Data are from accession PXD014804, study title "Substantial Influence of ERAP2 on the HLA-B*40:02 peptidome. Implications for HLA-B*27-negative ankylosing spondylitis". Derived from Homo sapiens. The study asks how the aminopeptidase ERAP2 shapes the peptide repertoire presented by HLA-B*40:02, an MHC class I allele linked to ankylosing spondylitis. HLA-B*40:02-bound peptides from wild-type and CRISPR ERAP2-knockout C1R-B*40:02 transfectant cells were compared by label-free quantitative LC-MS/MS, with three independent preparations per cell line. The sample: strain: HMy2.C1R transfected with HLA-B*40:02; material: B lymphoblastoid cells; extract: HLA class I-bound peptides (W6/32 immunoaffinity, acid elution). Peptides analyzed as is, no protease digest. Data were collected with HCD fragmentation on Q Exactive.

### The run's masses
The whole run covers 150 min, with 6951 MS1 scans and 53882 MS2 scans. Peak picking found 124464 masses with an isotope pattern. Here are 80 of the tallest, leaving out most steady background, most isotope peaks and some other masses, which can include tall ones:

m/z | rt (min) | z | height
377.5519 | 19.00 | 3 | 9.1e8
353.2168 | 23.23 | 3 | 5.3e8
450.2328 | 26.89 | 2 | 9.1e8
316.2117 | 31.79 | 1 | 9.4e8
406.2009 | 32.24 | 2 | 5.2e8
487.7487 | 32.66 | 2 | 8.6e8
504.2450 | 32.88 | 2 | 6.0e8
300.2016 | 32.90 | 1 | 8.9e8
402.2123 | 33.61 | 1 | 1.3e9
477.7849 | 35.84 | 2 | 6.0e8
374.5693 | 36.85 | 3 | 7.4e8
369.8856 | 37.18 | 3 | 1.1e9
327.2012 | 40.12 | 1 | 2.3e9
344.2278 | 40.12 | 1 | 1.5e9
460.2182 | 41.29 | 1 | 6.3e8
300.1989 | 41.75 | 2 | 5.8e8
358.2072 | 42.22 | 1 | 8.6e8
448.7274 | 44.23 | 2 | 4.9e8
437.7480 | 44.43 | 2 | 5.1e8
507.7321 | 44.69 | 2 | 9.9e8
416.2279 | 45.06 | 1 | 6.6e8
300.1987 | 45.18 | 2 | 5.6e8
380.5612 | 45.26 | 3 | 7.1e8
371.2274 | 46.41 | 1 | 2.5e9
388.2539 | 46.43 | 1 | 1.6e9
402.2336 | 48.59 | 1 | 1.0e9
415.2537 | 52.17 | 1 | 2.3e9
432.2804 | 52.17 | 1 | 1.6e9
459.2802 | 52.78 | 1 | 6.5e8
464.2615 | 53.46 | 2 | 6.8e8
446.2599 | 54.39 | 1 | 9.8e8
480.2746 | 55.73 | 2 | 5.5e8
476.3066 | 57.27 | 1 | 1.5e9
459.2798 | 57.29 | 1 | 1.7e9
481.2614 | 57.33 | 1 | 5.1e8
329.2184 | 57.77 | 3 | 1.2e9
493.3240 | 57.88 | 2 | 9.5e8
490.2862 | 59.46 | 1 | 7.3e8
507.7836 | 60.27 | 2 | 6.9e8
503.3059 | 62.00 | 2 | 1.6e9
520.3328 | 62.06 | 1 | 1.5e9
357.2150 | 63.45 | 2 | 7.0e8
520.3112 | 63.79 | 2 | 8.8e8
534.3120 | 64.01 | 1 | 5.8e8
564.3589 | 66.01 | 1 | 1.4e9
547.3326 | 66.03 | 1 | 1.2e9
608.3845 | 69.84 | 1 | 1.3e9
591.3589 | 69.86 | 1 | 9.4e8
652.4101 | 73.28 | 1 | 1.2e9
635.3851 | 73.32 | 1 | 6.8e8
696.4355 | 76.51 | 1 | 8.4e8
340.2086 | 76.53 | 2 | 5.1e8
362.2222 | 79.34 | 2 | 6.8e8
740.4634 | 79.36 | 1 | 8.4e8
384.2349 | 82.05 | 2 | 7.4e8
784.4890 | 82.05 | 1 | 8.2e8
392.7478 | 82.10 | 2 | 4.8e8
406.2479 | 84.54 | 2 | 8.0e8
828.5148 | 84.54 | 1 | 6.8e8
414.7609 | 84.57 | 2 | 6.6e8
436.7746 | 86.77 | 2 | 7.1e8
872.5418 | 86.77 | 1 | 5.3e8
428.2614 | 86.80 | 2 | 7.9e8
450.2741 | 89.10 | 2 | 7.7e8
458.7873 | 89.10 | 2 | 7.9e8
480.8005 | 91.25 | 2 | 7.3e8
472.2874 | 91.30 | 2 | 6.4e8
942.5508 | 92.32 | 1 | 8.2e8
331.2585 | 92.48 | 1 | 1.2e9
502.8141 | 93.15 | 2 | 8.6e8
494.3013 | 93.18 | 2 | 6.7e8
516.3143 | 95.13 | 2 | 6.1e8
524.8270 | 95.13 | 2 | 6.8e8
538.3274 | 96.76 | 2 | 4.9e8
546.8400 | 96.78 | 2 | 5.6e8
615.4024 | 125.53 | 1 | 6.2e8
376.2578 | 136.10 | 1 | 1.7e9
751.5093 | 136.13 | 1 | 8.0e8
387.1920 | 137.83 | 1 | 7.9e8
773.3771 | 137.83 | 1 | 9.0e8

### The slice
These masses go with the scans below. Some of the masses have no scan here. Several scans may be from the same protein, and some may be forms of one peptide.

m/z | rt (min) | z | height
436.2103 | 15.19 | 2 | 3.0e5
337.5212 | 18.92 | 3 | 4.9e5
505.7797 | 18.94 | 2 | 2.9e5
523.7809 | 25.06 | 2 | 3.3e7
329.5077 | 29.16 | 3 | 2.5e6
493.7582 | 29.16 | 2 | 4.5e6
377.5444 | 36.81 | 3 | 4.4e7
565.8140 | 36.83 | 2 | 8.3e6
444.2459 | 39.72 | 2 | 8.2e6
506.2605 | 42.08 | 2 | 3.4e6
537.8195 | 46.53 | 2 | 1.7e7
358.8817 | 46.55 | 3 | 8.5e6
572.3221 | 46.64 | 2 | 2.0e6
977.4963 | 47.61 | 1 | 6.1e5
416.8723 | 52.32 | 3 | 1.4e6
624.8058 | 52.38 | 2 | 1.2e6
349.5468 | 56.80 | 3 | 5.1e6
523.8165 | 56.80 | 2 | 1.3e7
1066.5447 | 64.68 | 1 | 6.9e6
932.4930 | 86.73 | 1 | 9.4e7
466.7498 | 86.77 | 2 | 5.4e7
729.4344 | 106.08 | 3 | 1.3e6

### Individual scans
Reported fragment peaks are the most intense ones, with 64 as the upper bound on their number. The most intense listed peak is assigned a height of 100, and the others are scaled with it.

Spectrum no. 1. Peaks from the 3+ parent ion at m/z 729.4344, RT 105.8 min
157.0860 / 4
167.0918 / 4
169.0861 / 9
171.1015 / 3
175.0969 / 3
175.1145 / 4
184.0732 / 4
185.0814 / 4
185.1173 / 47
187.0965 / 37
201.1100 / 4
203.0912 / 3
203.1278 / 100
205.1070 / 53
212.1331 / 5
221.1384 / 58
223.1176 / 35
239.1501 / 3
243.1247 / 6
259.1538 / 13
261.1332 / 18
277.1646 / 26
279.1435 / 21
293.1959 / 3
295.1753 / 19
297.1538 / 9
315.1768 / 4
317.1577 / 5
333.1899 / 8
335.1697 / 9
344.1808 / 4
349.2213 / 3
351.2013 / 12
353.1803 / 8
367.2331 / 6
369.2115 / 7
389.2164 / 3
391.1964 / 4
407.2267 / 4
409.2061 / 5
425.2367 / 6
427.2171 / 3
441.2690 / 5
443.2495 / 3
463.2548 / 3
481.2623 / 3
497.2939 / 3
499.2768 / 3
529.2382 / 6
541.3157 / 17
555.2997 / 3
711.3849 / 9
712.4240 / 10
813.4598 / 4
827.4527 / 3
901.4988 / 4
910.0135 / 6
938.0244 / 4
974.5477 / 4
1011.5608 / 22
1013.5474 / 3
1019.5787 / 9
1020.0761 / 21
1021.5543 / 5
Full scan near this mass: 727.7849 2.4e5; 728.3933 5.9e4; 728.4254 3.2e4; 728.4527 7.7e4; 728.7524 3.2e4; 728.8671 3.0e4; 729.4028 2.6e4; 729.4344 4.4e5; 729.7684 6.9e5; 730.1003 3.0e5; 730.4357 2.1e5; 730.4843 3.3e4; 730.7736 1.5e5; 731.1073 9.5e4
Top hit: none found

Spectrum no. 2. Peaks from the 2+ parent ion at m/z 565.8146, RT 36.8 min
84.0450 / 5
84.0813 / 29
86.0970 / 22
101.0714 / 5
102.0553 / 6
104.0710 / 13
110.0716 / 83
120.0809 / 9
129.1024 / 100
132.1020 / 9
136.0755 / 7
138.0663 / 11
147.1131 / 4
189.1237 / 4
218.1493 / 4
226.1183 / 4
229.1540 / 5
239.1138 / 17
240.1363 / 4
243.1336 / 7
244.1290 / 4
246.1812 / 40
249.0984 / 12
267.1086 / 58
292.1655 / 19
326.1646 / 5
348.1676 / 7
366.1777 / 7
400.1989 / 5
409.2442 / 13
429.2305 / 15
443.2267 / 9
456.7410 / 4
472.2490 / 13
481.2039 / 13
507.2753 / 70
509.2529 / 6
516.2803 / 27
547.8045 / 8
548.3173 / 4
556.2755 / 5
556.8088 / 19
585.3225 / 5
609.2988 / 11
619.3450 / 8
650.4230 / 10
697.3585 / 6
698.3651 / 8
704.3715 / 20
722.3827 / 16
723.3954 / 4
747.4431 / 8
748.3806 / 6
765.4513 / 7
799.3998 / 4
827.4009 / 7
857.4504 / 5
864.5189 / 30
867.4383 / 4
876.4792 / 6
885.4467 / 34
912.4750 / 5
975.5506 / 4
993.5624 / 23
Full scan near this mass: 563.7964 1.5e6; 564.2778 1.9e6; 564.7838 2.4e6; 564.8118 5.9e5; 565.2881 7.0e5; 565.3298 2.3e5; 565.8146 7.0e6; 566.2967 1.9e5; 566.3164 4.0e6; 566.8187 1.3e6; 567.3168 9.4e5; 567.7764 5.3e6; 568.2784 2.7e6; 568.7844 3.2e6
Top hit: HEVDKLYKV, almost certain
Peak identities: 110.0716 [Imm-H], 507.2753 [b8++], 267.1086 [b2], 246.1812 [y2], 885.4467 [b7], 864.5189 [y7], 84.0813 [Imm-K-NH3], 993.5624 [y8], 86.0970 [Imm-L/I], 704.3715 [b6-H2O], 292.1655 [int. YK], 556.8088 [precursor-H2O++], 239.1138 [a2], 722.3827 [b6], 409.2442 [y3], 481.2039 [b4], 249.0984 [b2-H2O], 609.2988 [b5], 650.4230 [y5], 443.2267 [b7++], 747.4431 [y6-H2O], 765.4513 [y6], 366.1777 [b3], 136.0755 [Imm-Y], 348.1676 [b3-H2O], 102.0553 [Imm-E], 857.4504 [a7], 84.0450 [Imm-E-H2O], 229.1540 [y2-NH3], 867.4383 [b7-H2O], 244.1290 [int. DK], 975.5506 [y8-H2O]

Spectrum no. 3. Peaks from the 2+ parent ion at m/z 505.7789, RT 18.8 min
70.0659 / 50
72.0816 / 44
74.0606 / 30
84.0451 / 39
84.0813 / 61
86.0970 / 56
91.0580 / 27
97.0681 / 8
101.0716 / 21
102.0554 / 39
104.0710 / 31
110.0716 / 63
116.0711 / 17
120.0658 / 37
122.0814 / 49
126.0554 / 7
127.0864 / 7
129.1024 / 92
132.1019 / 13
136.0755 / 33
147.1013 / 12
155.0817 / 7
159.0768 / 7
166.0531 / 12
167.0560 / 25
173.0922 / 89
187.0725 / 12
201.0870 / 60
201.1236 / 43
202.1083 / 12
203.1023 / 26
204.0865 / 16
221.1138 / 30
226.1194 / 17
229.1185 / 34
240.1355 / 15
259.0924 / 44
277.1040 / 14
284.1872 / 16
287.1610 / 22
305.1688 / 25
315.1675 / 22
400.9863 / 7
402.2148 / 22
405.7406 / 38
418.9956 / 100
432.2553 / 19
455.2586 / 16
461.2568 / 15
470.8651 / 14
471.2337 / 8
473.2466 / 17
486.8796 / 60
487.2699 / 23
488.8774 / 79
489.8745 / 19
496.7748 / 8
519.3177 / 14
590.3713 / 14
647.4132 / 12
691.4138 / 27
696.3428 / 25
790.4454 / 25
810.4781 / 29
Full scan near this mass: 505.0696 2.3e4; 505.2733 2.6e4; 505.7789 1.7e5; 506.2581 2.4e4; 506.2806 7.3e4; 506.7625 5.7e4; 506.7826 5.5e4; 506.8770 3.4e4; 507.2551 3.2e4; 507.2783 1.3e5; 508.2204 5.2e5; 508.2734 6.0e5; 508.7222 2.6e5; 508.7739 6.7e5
Top hit: AEYKKAVTT, almost certain
Peak identities: 173.0922 [a2], 84.0813 [Imm-K-NH3], 201.0870 [b2], 72.0816 [Imm-V], 102.0554 [y1-H2O], 84.0451 [Imm-E-H2O], 405.7406 [y7++], 120.0658 [y1], 136.0755 [Imm-Y], 74.0606 [Imm-T], 221.1138 [y2], 810.4781 [y7], 203.1023 [y2-H2O], 790.4454 [b7], 461.2568 [y8-H2O++], 519.3177 [y5], 647.4132 [y6], 496.7748 [precursor-H2O++]

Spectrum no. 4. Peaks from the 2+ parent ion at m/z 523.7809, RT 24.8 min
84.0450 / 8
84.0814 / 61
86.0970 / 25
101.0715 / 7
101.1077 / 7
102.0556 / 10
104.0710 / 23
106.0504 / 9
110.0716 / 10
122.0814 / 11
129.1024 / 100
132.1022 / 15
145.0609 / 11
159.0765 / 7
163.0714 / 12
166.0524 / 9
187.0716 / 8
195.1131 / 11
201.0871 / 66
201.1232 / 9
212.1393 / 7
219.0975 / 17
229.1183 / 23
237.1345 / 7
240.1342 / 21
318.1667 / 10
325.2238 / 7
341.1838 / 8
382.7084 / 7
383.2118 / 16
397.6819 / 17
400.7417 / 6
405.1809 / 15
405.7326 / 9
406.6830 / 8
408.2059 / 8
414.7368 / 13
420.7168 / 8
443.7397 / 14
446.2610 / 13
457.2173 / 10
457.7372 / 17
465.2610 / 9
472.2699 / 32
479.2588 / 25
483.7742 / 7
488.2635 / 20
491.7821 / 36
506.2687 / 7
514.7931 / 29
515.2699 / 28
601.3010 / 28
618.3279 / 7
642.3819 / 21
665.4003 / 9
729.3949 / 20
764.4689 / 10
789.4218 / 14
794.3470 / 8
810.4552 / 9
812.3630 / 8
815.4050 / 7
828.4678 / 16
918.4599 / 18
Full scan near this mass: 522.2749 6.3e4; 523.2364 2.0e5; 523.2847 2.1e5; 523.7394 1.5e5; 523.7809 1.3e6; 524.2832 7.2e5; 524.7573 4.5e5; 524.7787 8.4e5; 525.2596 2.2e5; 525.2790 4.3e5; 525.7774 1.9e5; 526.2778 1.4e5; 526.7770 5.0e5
Top hit: KEM[Oxidation]PVKVEA, almost certain
Peak identities: 201.0871 [y2-H2O], 84.0814 [Imm-K-NH3], 491.7821 [precursor-CH4SO++], 515.2699 [precursor-NH3++], 601.3010 [b5], 479.2588 [b8++], 642.3819 [y6], 240.1342 [b2-H2O], 729.3949 [b6], 918.4599 [y8], 219.0975 [y2], 828.4678 [b7], 405.1809 [b3], 789.4218 [y7], 414.7368 [b7++], 446.2610 [y4], 318.1667 [y3], 764.4689 [b7-CH4SO], 102.0556 [Imm-E], 810.4552 [b7-H2O], 665.4003 [b6-CH4SO], 405.7326 [b7-H2O++], 84.0450 [Imm-E-H2O], 341.1838 [b3-CH4SO], 101.1077 [a1], 325.2238 [int. PVK]

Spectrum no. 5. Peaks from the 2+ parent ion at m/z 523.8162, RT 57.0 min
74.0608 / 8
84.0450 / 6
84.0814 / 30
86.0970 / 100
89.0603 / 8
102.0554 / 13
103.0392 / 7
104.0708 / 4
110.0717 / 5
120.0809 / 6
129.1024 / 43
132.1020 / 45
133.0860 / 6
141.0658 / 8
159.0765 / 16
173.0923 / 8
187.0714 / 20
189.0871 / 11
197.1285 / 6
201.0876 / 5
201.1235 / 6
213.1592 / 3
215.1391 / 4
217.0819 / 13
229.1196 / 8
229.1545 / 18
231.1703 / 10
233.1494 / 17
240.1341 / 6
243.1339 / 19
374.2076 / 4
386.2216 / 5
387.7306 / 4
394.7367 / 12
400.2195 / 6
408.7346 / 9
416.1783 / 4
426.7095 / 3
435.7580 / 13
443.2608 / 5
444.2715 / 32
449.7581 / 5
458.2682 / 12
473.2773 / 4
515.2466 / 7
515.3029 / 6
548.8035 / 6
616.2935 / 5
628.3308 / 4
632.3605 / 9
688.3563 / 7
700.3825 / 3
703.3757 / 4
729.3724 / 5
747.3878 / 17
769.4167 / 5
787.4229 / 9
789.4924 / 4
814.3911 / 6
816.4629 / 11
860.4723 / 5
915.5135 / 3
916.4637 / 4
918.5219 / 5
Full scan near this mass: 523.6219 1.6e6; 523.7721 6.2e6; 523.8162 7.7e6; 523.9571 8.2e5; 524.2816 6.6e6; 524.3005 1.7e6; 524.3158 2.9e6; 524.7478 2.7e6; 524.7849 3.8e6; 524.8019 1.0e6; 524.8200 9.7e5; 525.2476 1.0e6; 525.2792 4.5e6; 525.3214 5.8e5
Top hit: KEGKPYLVL, almost certain
Peak identities: 86.0970 [Imm-L/I], 132.1020 [y1], 84.0814 [Imm-K-NH3], 102.0554 [Imm-E], 458.2682 [b8++], 816.4629 [b7], 231.1703 [y2], 408.7346 [b7++], 515.3029 [precursor-NH3++], 240.1341 [b2-H2O], 84.0450 [Imm-E-H2O], 400.2195 [b7-NH3++], 449.7581 [b8-NH3++], 443.2608 [b4], 918.5219 [y8], 374.2076 [int. PYL], 473.2773 [int. PYLV], 789.4924 [y7], 703.3757 [b6], 213.1592 [y2-H2O]

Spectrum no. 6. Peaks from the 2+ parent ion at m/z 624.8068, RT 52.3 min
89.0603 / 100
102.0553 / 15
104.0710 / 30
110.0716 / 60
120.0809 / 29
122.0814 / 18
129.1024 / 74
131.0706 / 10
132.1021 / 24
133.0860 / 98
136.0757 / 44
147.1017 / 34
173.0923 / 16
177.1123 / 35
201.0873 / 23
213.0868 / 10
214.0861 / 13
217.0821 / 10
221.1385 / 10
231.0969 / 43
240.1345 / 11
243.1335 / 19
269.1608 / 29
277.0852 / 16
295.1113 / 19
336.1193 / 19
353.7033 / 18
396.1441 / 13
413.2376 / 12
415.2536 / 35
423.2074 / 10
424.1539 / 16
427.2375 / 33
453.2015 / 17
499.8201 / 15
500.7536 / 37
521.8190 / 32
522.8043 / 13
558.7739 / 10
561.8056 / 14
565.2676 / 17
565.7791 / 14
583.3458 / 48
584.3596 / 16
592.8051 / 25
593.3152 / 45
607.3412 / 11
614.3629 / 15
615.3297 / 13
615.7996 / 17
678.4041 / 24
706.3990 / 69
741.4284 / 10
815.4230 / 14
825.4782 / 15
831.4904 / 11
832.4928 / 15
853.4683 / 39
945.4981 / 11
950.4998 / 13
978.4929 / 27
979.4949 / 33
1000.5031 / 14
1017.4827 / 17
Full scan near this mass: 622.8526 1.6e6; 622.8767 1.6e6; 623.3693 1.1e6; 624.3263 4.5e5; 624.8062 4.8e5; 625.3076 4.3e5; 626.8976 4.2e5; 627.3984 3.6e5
Top hit: REHGLIFM[Oxidation]ET, almost certain
Peak identities: 706.3990 [b6], 110.0716 [Imm-H], 593.3152 [b5], 231.0969 [y2-H2O], 853.4683 [b7], 500.7536 [b8++], 427.2375 [b7++], 120.0809 [Imm-F], 592.8051 [precursor-CH4SO++], 678.4041 [a6], 353.7033 [b6++], 615.7996 [precursor-H2O++], 424.1539 [int. FM[Oxidation]E], 102.0553 [y1-H2O], 825.4782 [a7], 1000.5031 [b8], 396.1441 [y3], 423.2074 [b3]

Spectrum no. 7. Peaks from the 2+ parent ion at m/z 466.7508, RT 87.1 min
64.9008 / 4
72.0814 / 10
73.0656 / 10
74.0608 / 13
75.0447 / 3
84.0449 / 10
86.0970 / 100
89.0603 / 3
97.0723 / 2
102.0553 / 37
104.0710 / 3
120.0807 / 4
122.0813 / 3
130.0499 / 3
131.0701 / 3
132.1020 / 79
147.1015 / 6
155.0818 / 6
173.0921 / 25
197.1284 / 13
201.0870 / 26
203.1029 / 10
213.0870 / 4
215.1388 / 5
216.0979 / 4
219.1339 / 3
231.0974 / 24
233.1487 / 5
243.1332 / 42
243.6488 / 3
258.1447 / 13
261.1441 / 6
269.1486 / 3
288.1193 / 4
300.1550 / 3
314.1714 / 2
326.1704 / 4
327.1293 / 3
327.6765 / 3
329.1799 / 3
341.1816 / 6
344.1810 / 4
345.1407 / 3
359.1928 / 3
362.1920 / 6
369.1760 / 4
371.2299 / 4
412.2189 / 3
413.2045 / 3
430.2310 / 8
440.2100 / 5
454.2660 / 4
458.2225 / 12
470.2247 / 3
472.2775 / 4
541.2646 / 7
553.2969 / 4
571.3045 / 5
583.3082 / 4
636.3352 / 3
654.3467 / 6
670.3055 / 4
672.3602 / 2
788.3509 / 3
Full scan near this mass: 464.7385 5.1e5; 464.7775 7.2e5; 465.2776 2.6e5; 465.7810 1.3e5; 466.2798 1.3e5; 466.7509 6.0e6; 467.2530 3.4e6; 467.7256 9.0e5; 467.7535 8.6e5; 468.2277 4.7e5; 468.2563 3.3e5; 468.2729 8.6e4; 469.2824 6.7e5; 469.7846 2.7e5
Top hit: TEVQLTEL, more likely than not; else KEAELTEI, less likely
More than one sequence is compatible with the scan.
Peak identities (first sequence): 86.0970 [Imm-L/I], 132.1020 [y1], 243.1332 [y2-H2O], 102.0553 [Imm-E], 231.0974 [b2], 74.0608 [a1], 197.1284 [int. LT-H2O], 458.2225 [b4], 84.0449 [Imm-E-H2O], 203.1029 [a2], 72.0814 [Imm-V], 430.2310 [a4], 362.1920 [y3], 261.1441 [y2], 654.3467 [b6-H2O], 215.1388 [int. LT], 440.2100 [b4-H2O], 571.3045 [b5], 213.0870 [b2-H2O], 344.1810 [y3-H2O], 553.2969 [b5-H2O], 672.3602 [b6]

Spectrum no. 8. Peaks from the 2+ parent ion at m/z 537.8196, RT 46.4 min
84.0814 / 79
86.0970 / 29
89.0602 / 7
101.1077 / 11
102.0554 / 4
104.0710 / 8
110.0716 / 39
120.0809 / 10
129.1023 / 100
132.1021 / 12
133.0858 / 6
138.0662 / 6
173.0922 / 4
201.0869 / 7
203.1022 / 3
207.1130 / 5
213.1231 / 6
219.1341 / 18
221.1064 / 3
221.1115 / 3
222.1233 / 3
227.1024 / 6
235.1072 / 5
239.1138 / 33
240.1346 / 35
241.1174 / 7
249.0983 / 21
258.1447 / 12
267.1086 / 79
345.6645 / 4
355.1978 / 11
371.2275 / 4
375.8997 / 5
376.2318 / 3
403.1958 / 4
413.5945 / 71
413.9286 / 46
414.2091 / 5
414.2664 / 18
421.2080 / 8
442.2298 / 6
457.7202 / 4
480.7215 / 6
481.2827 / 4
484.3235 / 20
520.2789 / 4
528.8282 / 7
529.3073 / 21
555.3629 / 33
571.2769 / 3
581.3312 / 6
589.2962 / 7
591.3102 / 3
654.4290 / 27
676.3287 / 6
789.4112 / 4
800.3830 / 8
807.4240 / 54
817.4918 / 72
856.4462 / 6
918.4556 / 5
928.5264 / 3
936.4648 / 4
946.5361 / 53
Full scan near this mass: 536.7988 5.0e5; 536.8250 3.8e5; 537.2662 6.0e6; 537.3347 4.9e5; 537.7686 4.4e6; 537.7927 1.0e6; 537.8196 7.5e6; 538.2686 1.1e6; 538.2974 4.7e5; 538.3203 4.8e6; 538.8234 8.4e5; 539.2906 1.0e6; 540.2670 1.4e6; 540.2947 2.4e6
Top hit: KEYVAPRVL, almost certain
Peak identities: 84.0814 [Imm-K-NH3], 817.4918 [y7], 946.5361 [y8], 240.1346 [b2-H2O], 555.3629 [y5], 86.0970 [Imm-L/I], 654.4290 [y6], 529.3073 [precursor-NH3++], 484.3235 [y4], 258.1447 [b2], 132.1021 [y1], 101.1077 [a1], 421.2080 [b3], 241.1174 [b2-NH3], 102.0554 [Imm-E], 520.2789 [b4], 403.1958 [b3-H2O], 591.3102 [b5], 928.5264 [y8-H2O]

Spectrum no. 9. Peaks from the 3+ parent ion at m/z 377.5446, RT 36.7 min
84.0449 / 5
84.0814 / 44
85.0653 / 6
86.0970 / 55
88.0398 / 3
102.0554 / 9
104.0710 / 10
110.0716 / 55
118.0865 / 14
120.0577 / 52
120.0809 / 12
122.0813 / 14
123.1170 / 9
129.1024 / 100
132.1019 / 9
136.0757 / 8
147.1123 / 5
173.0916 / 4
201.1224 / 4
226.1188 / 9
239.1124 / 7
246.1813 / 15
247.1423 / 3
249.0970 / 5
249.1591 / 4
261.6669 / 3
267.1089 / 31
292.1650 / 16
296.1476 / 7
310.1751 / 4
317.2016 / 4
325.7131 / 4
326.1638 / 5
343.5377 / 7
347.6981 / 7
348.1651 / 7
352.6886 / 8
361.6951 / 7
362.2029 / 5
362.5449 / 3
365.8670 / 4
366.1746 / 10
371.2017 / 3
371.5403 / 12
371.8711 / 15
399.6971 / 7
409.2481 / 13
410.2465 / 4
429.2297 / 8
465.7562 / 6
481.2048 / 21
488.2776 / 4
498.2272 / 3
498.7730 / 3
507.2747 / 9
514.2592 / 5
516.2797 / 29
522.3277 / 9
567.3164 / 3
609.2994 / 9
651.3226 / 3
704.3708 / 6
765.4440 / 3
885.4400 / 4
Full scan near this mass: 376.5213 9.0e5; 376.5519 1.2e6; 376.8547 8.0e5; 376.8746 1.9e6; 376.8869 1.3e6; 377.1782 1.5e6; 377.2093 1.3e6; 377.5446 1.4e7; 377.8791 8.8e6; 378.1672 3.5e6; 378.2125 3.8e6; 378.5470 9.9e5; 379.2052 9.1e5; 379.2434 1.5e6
The same neutral mass as scan 2, at another charge and at about the same time. Recurring here: scan 2's b3, b4, b5, b7, b8++, y2, y3 and y6.
Top hit: HEVDKLYKV, almost certain
Peak identities: 110.0716 [Imm-H], 86.0970 [Imm-L/I], 84.0814 [Imm-K-NH3], 267.1089 [b2], 481.2048 [b4], 292.1650 [int. YK], 371.8711 [precursor-NH3+++], 246.1813 [y2], 118.0865 [y1], 409.2481 [y3], 371.5403 [precursor-H2O+++], 366.1746 [b3], 609.2994 [b5], 522.3277 [y4], 507.2747 [b8++], 102.0554 [Imm-E], 352.6886 [b6-H2O++], 136.0757 [Imm-Y], 348.1651 [b3-H2O], 239.1124 [a2], 361.6951 [b6++], 296.1476 [b5-H2O++], 704.3708 [b6-H2O], 84.0449 [Imm-E-H2O], 249.0970 [b2-H2O], 325.7131 [y5++], 885.4400 [b7], 317.2016 [y5-NH3++], 488.2776 [y8-H2O++], 261.6669 [y4++], 88.0398 [Imm-D], 765.4440 [y6]

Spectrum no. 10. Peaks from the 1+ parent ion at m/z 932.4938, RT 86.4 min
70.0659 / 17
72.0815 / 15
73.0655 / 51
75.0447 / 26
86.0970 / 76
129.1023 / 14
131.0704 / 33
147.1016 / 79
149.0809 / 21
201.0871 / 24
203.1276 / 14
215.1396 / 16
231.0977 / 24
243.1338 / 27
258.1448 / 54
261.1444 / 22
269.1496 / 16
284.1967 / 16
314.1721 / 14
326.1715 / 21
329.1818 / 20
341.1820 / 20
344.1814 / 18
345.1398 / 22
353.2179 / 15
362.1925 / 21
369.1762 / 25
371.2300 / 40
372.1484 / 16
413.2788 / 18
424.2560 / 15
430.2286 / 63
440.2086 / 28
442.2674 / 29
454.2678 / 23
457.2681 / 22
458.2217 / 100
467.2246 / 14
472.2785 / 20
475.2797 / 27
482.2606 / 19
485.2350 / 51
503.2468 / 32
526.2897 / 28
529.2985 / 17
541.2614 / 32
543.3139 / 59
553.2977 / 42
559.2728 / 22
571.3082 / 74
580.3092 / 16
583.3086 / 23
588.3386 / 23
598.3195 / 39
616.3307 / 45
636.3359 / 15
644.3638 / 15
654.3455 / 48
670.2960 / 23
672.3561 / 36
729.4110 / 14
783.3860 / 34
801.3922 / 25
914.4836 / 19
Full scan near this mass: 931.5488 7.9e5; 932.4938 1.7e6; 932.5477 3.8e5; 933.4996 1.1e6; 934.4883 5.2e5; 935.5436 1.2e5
Top hit: KEAELTEI, highly likely
Peak identities: 458.2217 [b4], 86.0970 [Imm-L/I], 571.3082 [b5], 430.2286 [a4], 543.3139 [a5], 258.1448 [b2], 654.3455 [b6-H2O], 553.2977 [b5-H2O], 672.3561 [b6], 783.3860 [b7-H2O], 475.2797 [y4], 243.1338 [y2-H2O], 801.3922 [b7], 261.1444 [y2], 457.2681 [y4-H2O], 362.1925 [y3], 329.1818 [b3], 914.4836 [precursor-H2O], 344.1814 [y3-H2O], 644.3638 [a6], 314.1721 [int. AEL]

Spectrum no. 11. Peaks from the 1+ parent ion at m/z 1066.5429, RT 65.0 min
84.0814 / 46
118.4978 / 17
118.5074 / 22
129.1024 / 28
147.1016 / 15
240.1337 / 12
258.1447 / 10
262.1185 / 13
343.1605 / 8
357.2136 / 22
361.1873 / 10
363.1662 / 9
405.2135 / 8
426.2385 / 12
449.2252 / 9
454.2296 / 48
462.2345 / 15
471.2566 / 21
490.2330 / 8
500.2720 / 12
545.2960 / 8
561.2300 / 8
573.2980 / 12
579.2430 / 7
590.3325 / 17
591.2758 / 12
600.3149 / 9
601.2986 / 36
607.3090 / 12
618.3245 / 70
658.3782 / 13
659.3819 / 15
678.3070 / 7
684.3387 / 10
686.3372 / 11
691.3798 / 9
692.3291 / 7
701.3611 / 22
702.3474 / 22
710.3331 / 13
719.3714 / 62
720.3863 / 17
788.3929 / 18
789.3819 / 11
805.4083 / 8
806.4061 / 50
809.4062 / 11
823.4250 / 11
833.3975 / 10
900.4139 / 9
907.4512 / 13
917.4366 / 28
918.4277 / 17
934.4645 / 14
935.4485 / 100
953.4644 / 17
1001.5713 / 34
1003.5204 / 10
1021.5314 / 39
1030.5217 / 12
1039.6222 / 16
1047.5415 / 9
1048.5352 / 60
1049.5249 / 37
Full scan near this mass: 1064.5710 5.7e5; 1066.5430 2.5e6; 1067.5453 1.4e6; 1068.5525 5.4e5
Top hit: KEVNFTSEL, almost certain
Peak identities: 935.4485 [b8], 618.3245 [b5], 719.3714 [b6], 1048.5352 [precursor-H2O], 806.4061 [b7], 454.2296 [b4-NH3], 84.0814 [Imm-K-NH3], 1049.5249 [precursor-NH3], 601.2986 [b5-NH3], 917.4366 [b8-H2O], 701.3611 [b6-H2O], 702.3474 [b6-NH3], 357.2136 [b3], 471.2566 [b4], 788.3929 [b7-H2O], 590.3325 [a5], 918.4277 [b8-NH3], 462.2345 [int. VNFT], 710.3331 [y6], 907.4512 [a8], 262.1185 [int. NF], 809.4062 [y7], 789.3819 [b7-NH3], 258.1447 [b2], 361.1873 [int. VNF], 363.1662 [int. NFT], 600.3149 [b5-H2O], 691.3798 [a6], 449.2252 [y4], 490.2330 [int. EVNF], 343.1605 [int. EVN], 692.3291 [y6-H2O]

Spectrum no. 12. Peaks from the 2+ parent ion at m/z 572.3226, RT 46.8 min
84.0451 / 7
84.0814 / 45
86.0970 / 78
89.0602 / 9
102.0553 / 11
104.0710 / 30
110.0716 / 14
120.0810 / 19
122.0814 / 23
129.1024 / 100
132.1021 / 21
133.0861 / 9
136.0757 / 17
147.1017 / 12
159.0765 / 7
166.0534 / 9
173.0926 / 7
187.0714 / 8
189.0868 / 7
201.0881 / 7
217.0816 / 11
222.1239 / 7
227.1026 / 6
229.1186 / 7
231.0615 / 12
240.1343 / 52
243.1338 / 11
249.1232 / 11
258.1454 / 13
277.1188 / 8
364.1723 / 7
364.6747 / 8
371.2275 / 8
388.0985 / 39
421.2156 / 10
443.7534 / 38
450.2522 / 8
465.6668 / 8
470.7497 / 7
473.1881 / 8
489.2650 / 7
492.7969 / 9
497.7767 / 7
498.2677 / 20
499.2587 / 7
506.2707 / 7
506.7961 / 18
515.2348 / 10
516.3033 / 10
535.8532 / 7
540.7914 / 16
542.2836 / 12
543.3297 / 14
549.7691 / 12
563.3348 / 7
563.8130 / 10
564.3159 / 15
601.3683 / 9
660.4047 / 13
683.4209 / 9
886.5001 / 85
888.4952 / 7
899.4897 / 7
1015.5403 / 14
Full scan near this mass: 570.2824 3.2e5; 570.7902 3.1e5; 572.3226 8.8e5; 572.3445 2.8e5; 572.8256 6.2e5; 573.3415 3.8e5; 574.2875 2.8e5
Top hit: KEPESTLRAL, highly likely
Peak identities: 886.5001 [y8], 86.0970 [Imm-L/I], 240.1343 [b2-H2O], 84.0814 [Imm-K-NH3], 443.7534 [y8++], 132.1021 [y1], 1015.5403 [y9], 660.4047 [y6], 258.1454 [b2], 102.0553 [Imm-E], 563.8130 [precursor-NH3++], 84.0451 [Imm-E-H2O]

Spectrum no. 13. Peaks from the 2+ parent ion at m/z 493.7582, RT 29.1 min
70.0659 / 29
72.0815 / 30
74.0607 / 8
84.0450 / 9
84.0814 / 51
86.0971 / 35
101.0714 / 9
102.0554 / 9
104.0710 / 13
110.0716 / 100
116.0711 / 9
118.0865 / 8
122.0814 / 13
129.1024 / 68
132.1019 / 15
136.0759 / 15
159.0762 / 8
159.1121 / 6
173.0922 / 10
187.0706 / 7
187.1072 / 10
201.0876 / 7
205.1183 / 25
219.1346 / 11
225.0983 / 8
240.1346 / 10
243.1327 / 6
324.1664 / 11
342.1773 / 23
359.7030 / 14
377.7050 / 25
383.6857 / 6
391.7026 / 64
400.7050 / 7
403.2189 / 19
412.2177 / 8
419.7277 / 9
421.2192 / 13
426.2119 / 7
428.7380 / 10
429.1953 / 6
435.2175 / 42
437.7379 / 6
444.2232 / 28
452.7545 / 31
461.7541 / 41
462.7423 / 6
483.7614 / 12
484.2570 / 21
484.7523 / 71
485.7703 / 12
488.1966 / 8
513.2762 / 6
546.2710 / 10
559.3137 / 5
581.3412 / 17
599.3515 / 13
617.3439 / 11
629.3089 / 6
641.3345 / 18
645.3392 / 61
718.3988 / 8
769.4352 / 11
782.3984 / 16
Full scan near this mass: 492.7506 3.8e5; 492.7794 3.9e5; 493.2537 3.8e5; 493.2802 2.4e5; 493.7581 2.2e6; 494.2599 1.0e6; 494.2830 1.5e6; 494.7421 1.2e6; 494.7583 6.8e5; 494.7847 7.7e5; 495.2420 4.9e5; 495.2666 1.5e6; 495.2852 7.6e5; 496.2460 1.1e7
Top hit: REM[Oxidation]IVHSV, almost certain
Peak identities: 110.0716 [Imm-H], 484.7523 [precursor-H2O++], 391.7026 [b6++], 645.3392 [b5], 435.2175 [b7++], 86.0971 [Imm-L/I], 72.0815 [Imm-V], 205.1183 [y2], 342.1773 [y3], 581.3412 [b5-CH4SO], 782.3984 [b6], 617.3439 [a5], 324.1664 [y3-H2O], 546.2710 [b4], 187.1072 [y2-H2O], 102.0554 [Imm-E], 84.0450 [Imm-E-H2O], 118.0865 [y1], 718.3988 [b6-CH4SO], 225.0983 [int. HS], 426.2119 [b7-H2O++]

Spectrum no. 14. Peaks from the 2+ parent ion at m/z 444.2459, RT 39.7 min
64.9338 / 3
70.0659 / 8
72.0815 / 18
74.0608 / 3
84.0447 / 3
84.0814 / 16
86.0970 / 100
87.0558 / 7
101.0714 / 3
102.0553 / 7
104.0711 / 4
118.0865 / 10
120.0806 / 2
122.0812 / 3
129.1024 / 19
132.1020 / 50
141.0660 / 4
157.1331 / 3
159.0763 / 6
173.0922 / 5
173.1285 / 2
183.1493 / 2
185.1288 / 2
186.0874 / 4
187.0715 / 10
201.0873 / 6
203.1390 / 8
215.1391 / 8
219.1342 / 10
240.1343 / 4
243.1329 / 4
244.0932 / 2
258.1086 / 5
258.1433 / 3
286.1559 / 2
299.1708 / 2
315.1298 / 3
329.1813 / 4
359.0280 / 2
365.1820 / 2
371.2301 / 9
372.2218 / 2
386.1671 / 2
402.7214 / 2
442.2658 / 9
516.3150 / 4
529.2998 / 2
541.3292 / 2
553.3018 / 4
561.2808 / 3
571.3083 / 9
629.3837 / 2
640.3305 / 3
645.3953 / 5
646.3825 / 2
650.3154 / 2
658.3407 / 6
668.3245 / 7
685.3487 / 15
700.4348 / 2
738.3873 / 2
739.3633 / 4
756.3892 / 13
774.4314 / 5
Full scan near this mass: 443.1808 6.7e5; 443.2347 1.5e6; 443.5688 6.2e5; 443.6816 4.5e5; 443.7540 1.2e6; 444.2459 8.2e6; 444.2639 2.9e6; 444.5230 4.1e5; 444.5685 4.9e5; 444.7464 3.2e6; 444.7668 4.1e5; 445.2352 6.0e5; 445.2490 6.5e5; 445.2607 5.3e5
Top hit: KEIAENAL, almost certain
Peak identities: 86.0970 [Imm-L/I], 132.1020 [y1], 84.0814 [Imm-K-NH3], 685.3487 [b6], 756.3892 [b7], 442.2658 [b4], 571.3083 [b5], 371.2301 [b3], 203.1390 [y2], 215.1391 [int. EI-CO], 102.0553 [Imm-E], 87.0558 [Imm-N], 668.3245 [b6-NH3], 201.0873 [int. AE], 173.0922 [int. AE-CO], 240.1343 [b2-H2O], 243.1329 [int. EI], 186.0874 [int. NA], 739.3633 [b7-NH3], 553.3018 [b5-H2O], 315.1298 [int. AEN], 84.0447 [Imm-E-H2O], 258.1433 [b2], 386.1671 [int. AENA], 244.0932 [int. EN], 286.1559 [b5++], 185.1288 [y2-H2O], 299.1708 [y3-H2O]

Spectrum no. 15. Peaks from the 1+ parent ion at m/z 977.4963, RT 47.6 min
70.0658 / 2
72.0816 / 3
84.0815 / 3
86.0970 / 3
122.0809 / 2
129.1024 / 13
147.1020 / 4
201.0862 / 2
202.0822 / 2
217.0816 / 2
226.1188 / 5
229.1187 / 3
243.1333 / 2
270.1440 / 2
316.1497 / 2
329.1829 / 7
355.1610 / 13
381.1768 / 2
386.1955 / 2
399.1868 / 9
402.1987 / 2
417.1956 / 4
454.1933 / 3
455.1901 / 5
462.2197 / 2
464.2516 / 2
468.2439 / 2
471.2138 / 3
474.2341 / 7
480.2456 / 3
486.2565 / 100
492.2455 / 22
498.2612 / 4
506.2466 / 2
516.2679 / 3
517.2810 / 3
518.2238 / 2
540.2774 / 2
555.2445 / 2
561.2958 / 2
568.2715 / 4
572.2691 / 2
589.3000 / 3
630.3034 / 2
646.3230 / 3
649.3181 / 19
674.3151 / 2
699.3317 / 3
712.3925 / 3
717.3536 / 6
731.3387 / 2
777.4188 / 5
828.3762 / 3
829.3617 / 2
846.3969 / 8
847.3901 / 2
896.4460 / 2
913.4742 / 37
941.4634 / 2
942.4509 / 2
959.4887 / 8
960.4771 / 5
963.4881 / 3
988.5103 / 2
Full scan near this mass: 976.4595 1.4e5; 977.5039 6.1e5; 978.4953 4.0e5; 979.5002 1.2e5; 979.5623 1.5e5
Top hit: AEKYPGAEL, almost certain
Peak identities: 486.2565 [y5], 492.2455 [b4], 649.3181 [y6], 355.1610 [int. PGAE], 959.4887 [precursor-H2O], 846.3969 [b8], 474.2341 [b4-H2O], 329.1829 [b3], 717.3536 [b7], 960.4771 [precursor-NH3], 777.4188 [y7], 226.1188 [int. PGA], 86.0970 [Imm-L/I], 646.3230 [b6], 828.3762 [b8-H2O], 84.0815 [Imm-K-NH3], 589.3000 [b5], 70.0658 [Imm-P], 243.1333 [y2-H2O], 468.2439 [y5-H2O], 201.0862 [b2], 464.2516 [a4], 829.3617 [b8-NH3], 572.2691 [b5-NH3]

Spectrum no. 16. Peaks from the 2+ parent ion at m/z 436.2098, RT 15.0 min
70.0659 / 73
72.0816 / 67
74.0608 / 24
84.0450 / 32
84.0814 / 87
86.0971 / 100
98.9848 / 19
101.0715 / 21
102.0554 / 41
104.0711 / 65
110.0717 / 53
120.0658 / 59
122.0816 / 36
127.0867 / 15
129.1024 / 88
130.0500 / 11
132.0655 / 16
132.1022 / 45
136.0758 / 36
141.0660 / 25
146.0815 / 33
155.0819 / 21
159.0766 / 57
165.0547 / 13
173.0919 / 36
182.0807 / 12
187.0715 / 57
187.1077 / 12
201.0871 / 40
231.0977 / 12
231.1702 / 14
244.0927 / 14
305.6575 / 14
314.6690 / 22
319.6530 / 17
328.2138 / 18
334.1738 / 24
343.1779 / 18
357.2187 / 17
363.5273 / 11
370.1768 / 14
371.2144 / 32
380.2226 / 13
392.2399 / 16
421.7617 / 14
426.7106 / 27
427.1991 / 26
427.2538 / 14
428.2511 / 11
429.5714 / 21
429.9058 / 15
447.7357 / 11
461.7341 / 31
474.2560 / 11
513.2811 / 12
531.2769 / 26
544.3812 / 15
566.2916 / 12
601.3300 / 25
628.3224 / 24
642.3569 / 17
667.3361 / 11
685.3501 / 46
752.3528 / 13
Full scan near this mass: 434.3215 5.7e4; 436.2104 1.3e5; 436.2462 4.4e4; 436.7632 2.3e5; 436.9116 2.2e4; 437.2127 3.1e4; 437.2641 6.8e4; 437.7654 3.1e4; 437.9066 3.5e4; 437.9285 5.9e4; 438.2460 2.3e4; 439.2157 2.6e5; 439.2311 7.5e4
Top hit: GEGPGPKET, highly likely
Peak identities: 84.0814 [Imm-K-NH3], 70.0659 [Imm-P], 120.0658 [y1], 187.0715 [b2], 159.0766 [a2], 685.3501 [y7], 102.0554 [y1-H2O], 84.0450 [Imm-E-H2O], 531.2769 [y5], 74.0608 [Imm-T], 628.3224 [y6], 334.1738 [y7-H2O++], 314.6690 [y6++], 343.1779 [y7++], 244.0927 [b3], 752.3528 [b8], 231.0977 [y2-H2O], 667.3361 [y7-H2O], 474.2560 [y4]

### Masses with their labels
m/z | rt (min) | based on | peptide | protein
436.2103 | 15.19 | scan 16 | GEGPGPKET | ZNF598
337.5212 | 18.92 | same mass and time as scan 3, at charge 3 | AEYKKAVTT | SEC23IP
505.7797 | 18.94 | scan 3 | AEYKKAVTT | SEC23IP
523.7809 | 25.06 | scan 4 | KEM[Oxidation]PVKVEA | IPO8
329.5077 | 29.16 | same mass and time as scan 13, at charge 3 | REM[Oxidation]IVHSV | STIL
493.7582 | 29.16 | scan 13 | REM[Oxidation]IVHSV | STIL
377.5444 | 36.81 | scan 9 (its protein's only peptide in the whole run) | HEVDKLYKV | VPS33B (rests on one peptide)
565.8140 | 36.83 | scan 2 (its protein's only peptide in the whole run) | HEVDKLYKV | VPS33B (rests on one peptide)
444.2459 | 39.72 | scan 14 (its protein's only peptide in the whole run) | KEIAENAL | HNRNPH3 (rests on one peptide)
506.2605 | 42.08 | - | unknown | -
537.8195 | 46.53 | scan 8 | KEYVAPRVL | IPO8
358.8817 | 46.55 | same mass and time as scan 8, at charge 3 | KEYVAPRVL | IPO8
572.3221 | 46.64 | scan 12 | KEPESTLRAL | RBM25
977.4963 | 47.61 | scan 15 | AEKYPGAEL | OGDHL
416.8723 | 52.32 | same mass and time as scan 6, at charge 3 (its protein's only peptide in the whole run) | REHGLIFM[Oxidation]ET | RAB2A (or a close relative) (rests on one peptide)
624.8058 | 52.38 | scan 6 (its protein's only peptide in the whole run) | REHGLIFM[Oxidation]ET | RAB2A (or a close relative) (rests on one peptide)
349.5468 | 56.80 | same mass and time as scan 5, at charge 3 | KEGKPYLVL | LCP1
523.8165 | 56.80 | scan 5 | KEGKPYLVL | LCP1
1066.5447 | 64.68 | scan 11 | KEVNFTSEL | TPX2
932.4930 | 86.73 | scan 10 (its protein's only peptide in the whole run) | KEAELTEI | PLCB3 (rests on one peptide)
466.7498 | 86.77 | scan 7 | TEVQLTEL (uncertain) | -
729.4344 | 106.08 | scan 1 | unknown | -

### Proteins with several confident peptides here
- Scans 4 and 8: 2 peptides of Importin-8 (IPO8, O15397). These scans cover residues 315-323 and 510-518 of its 1037 residues.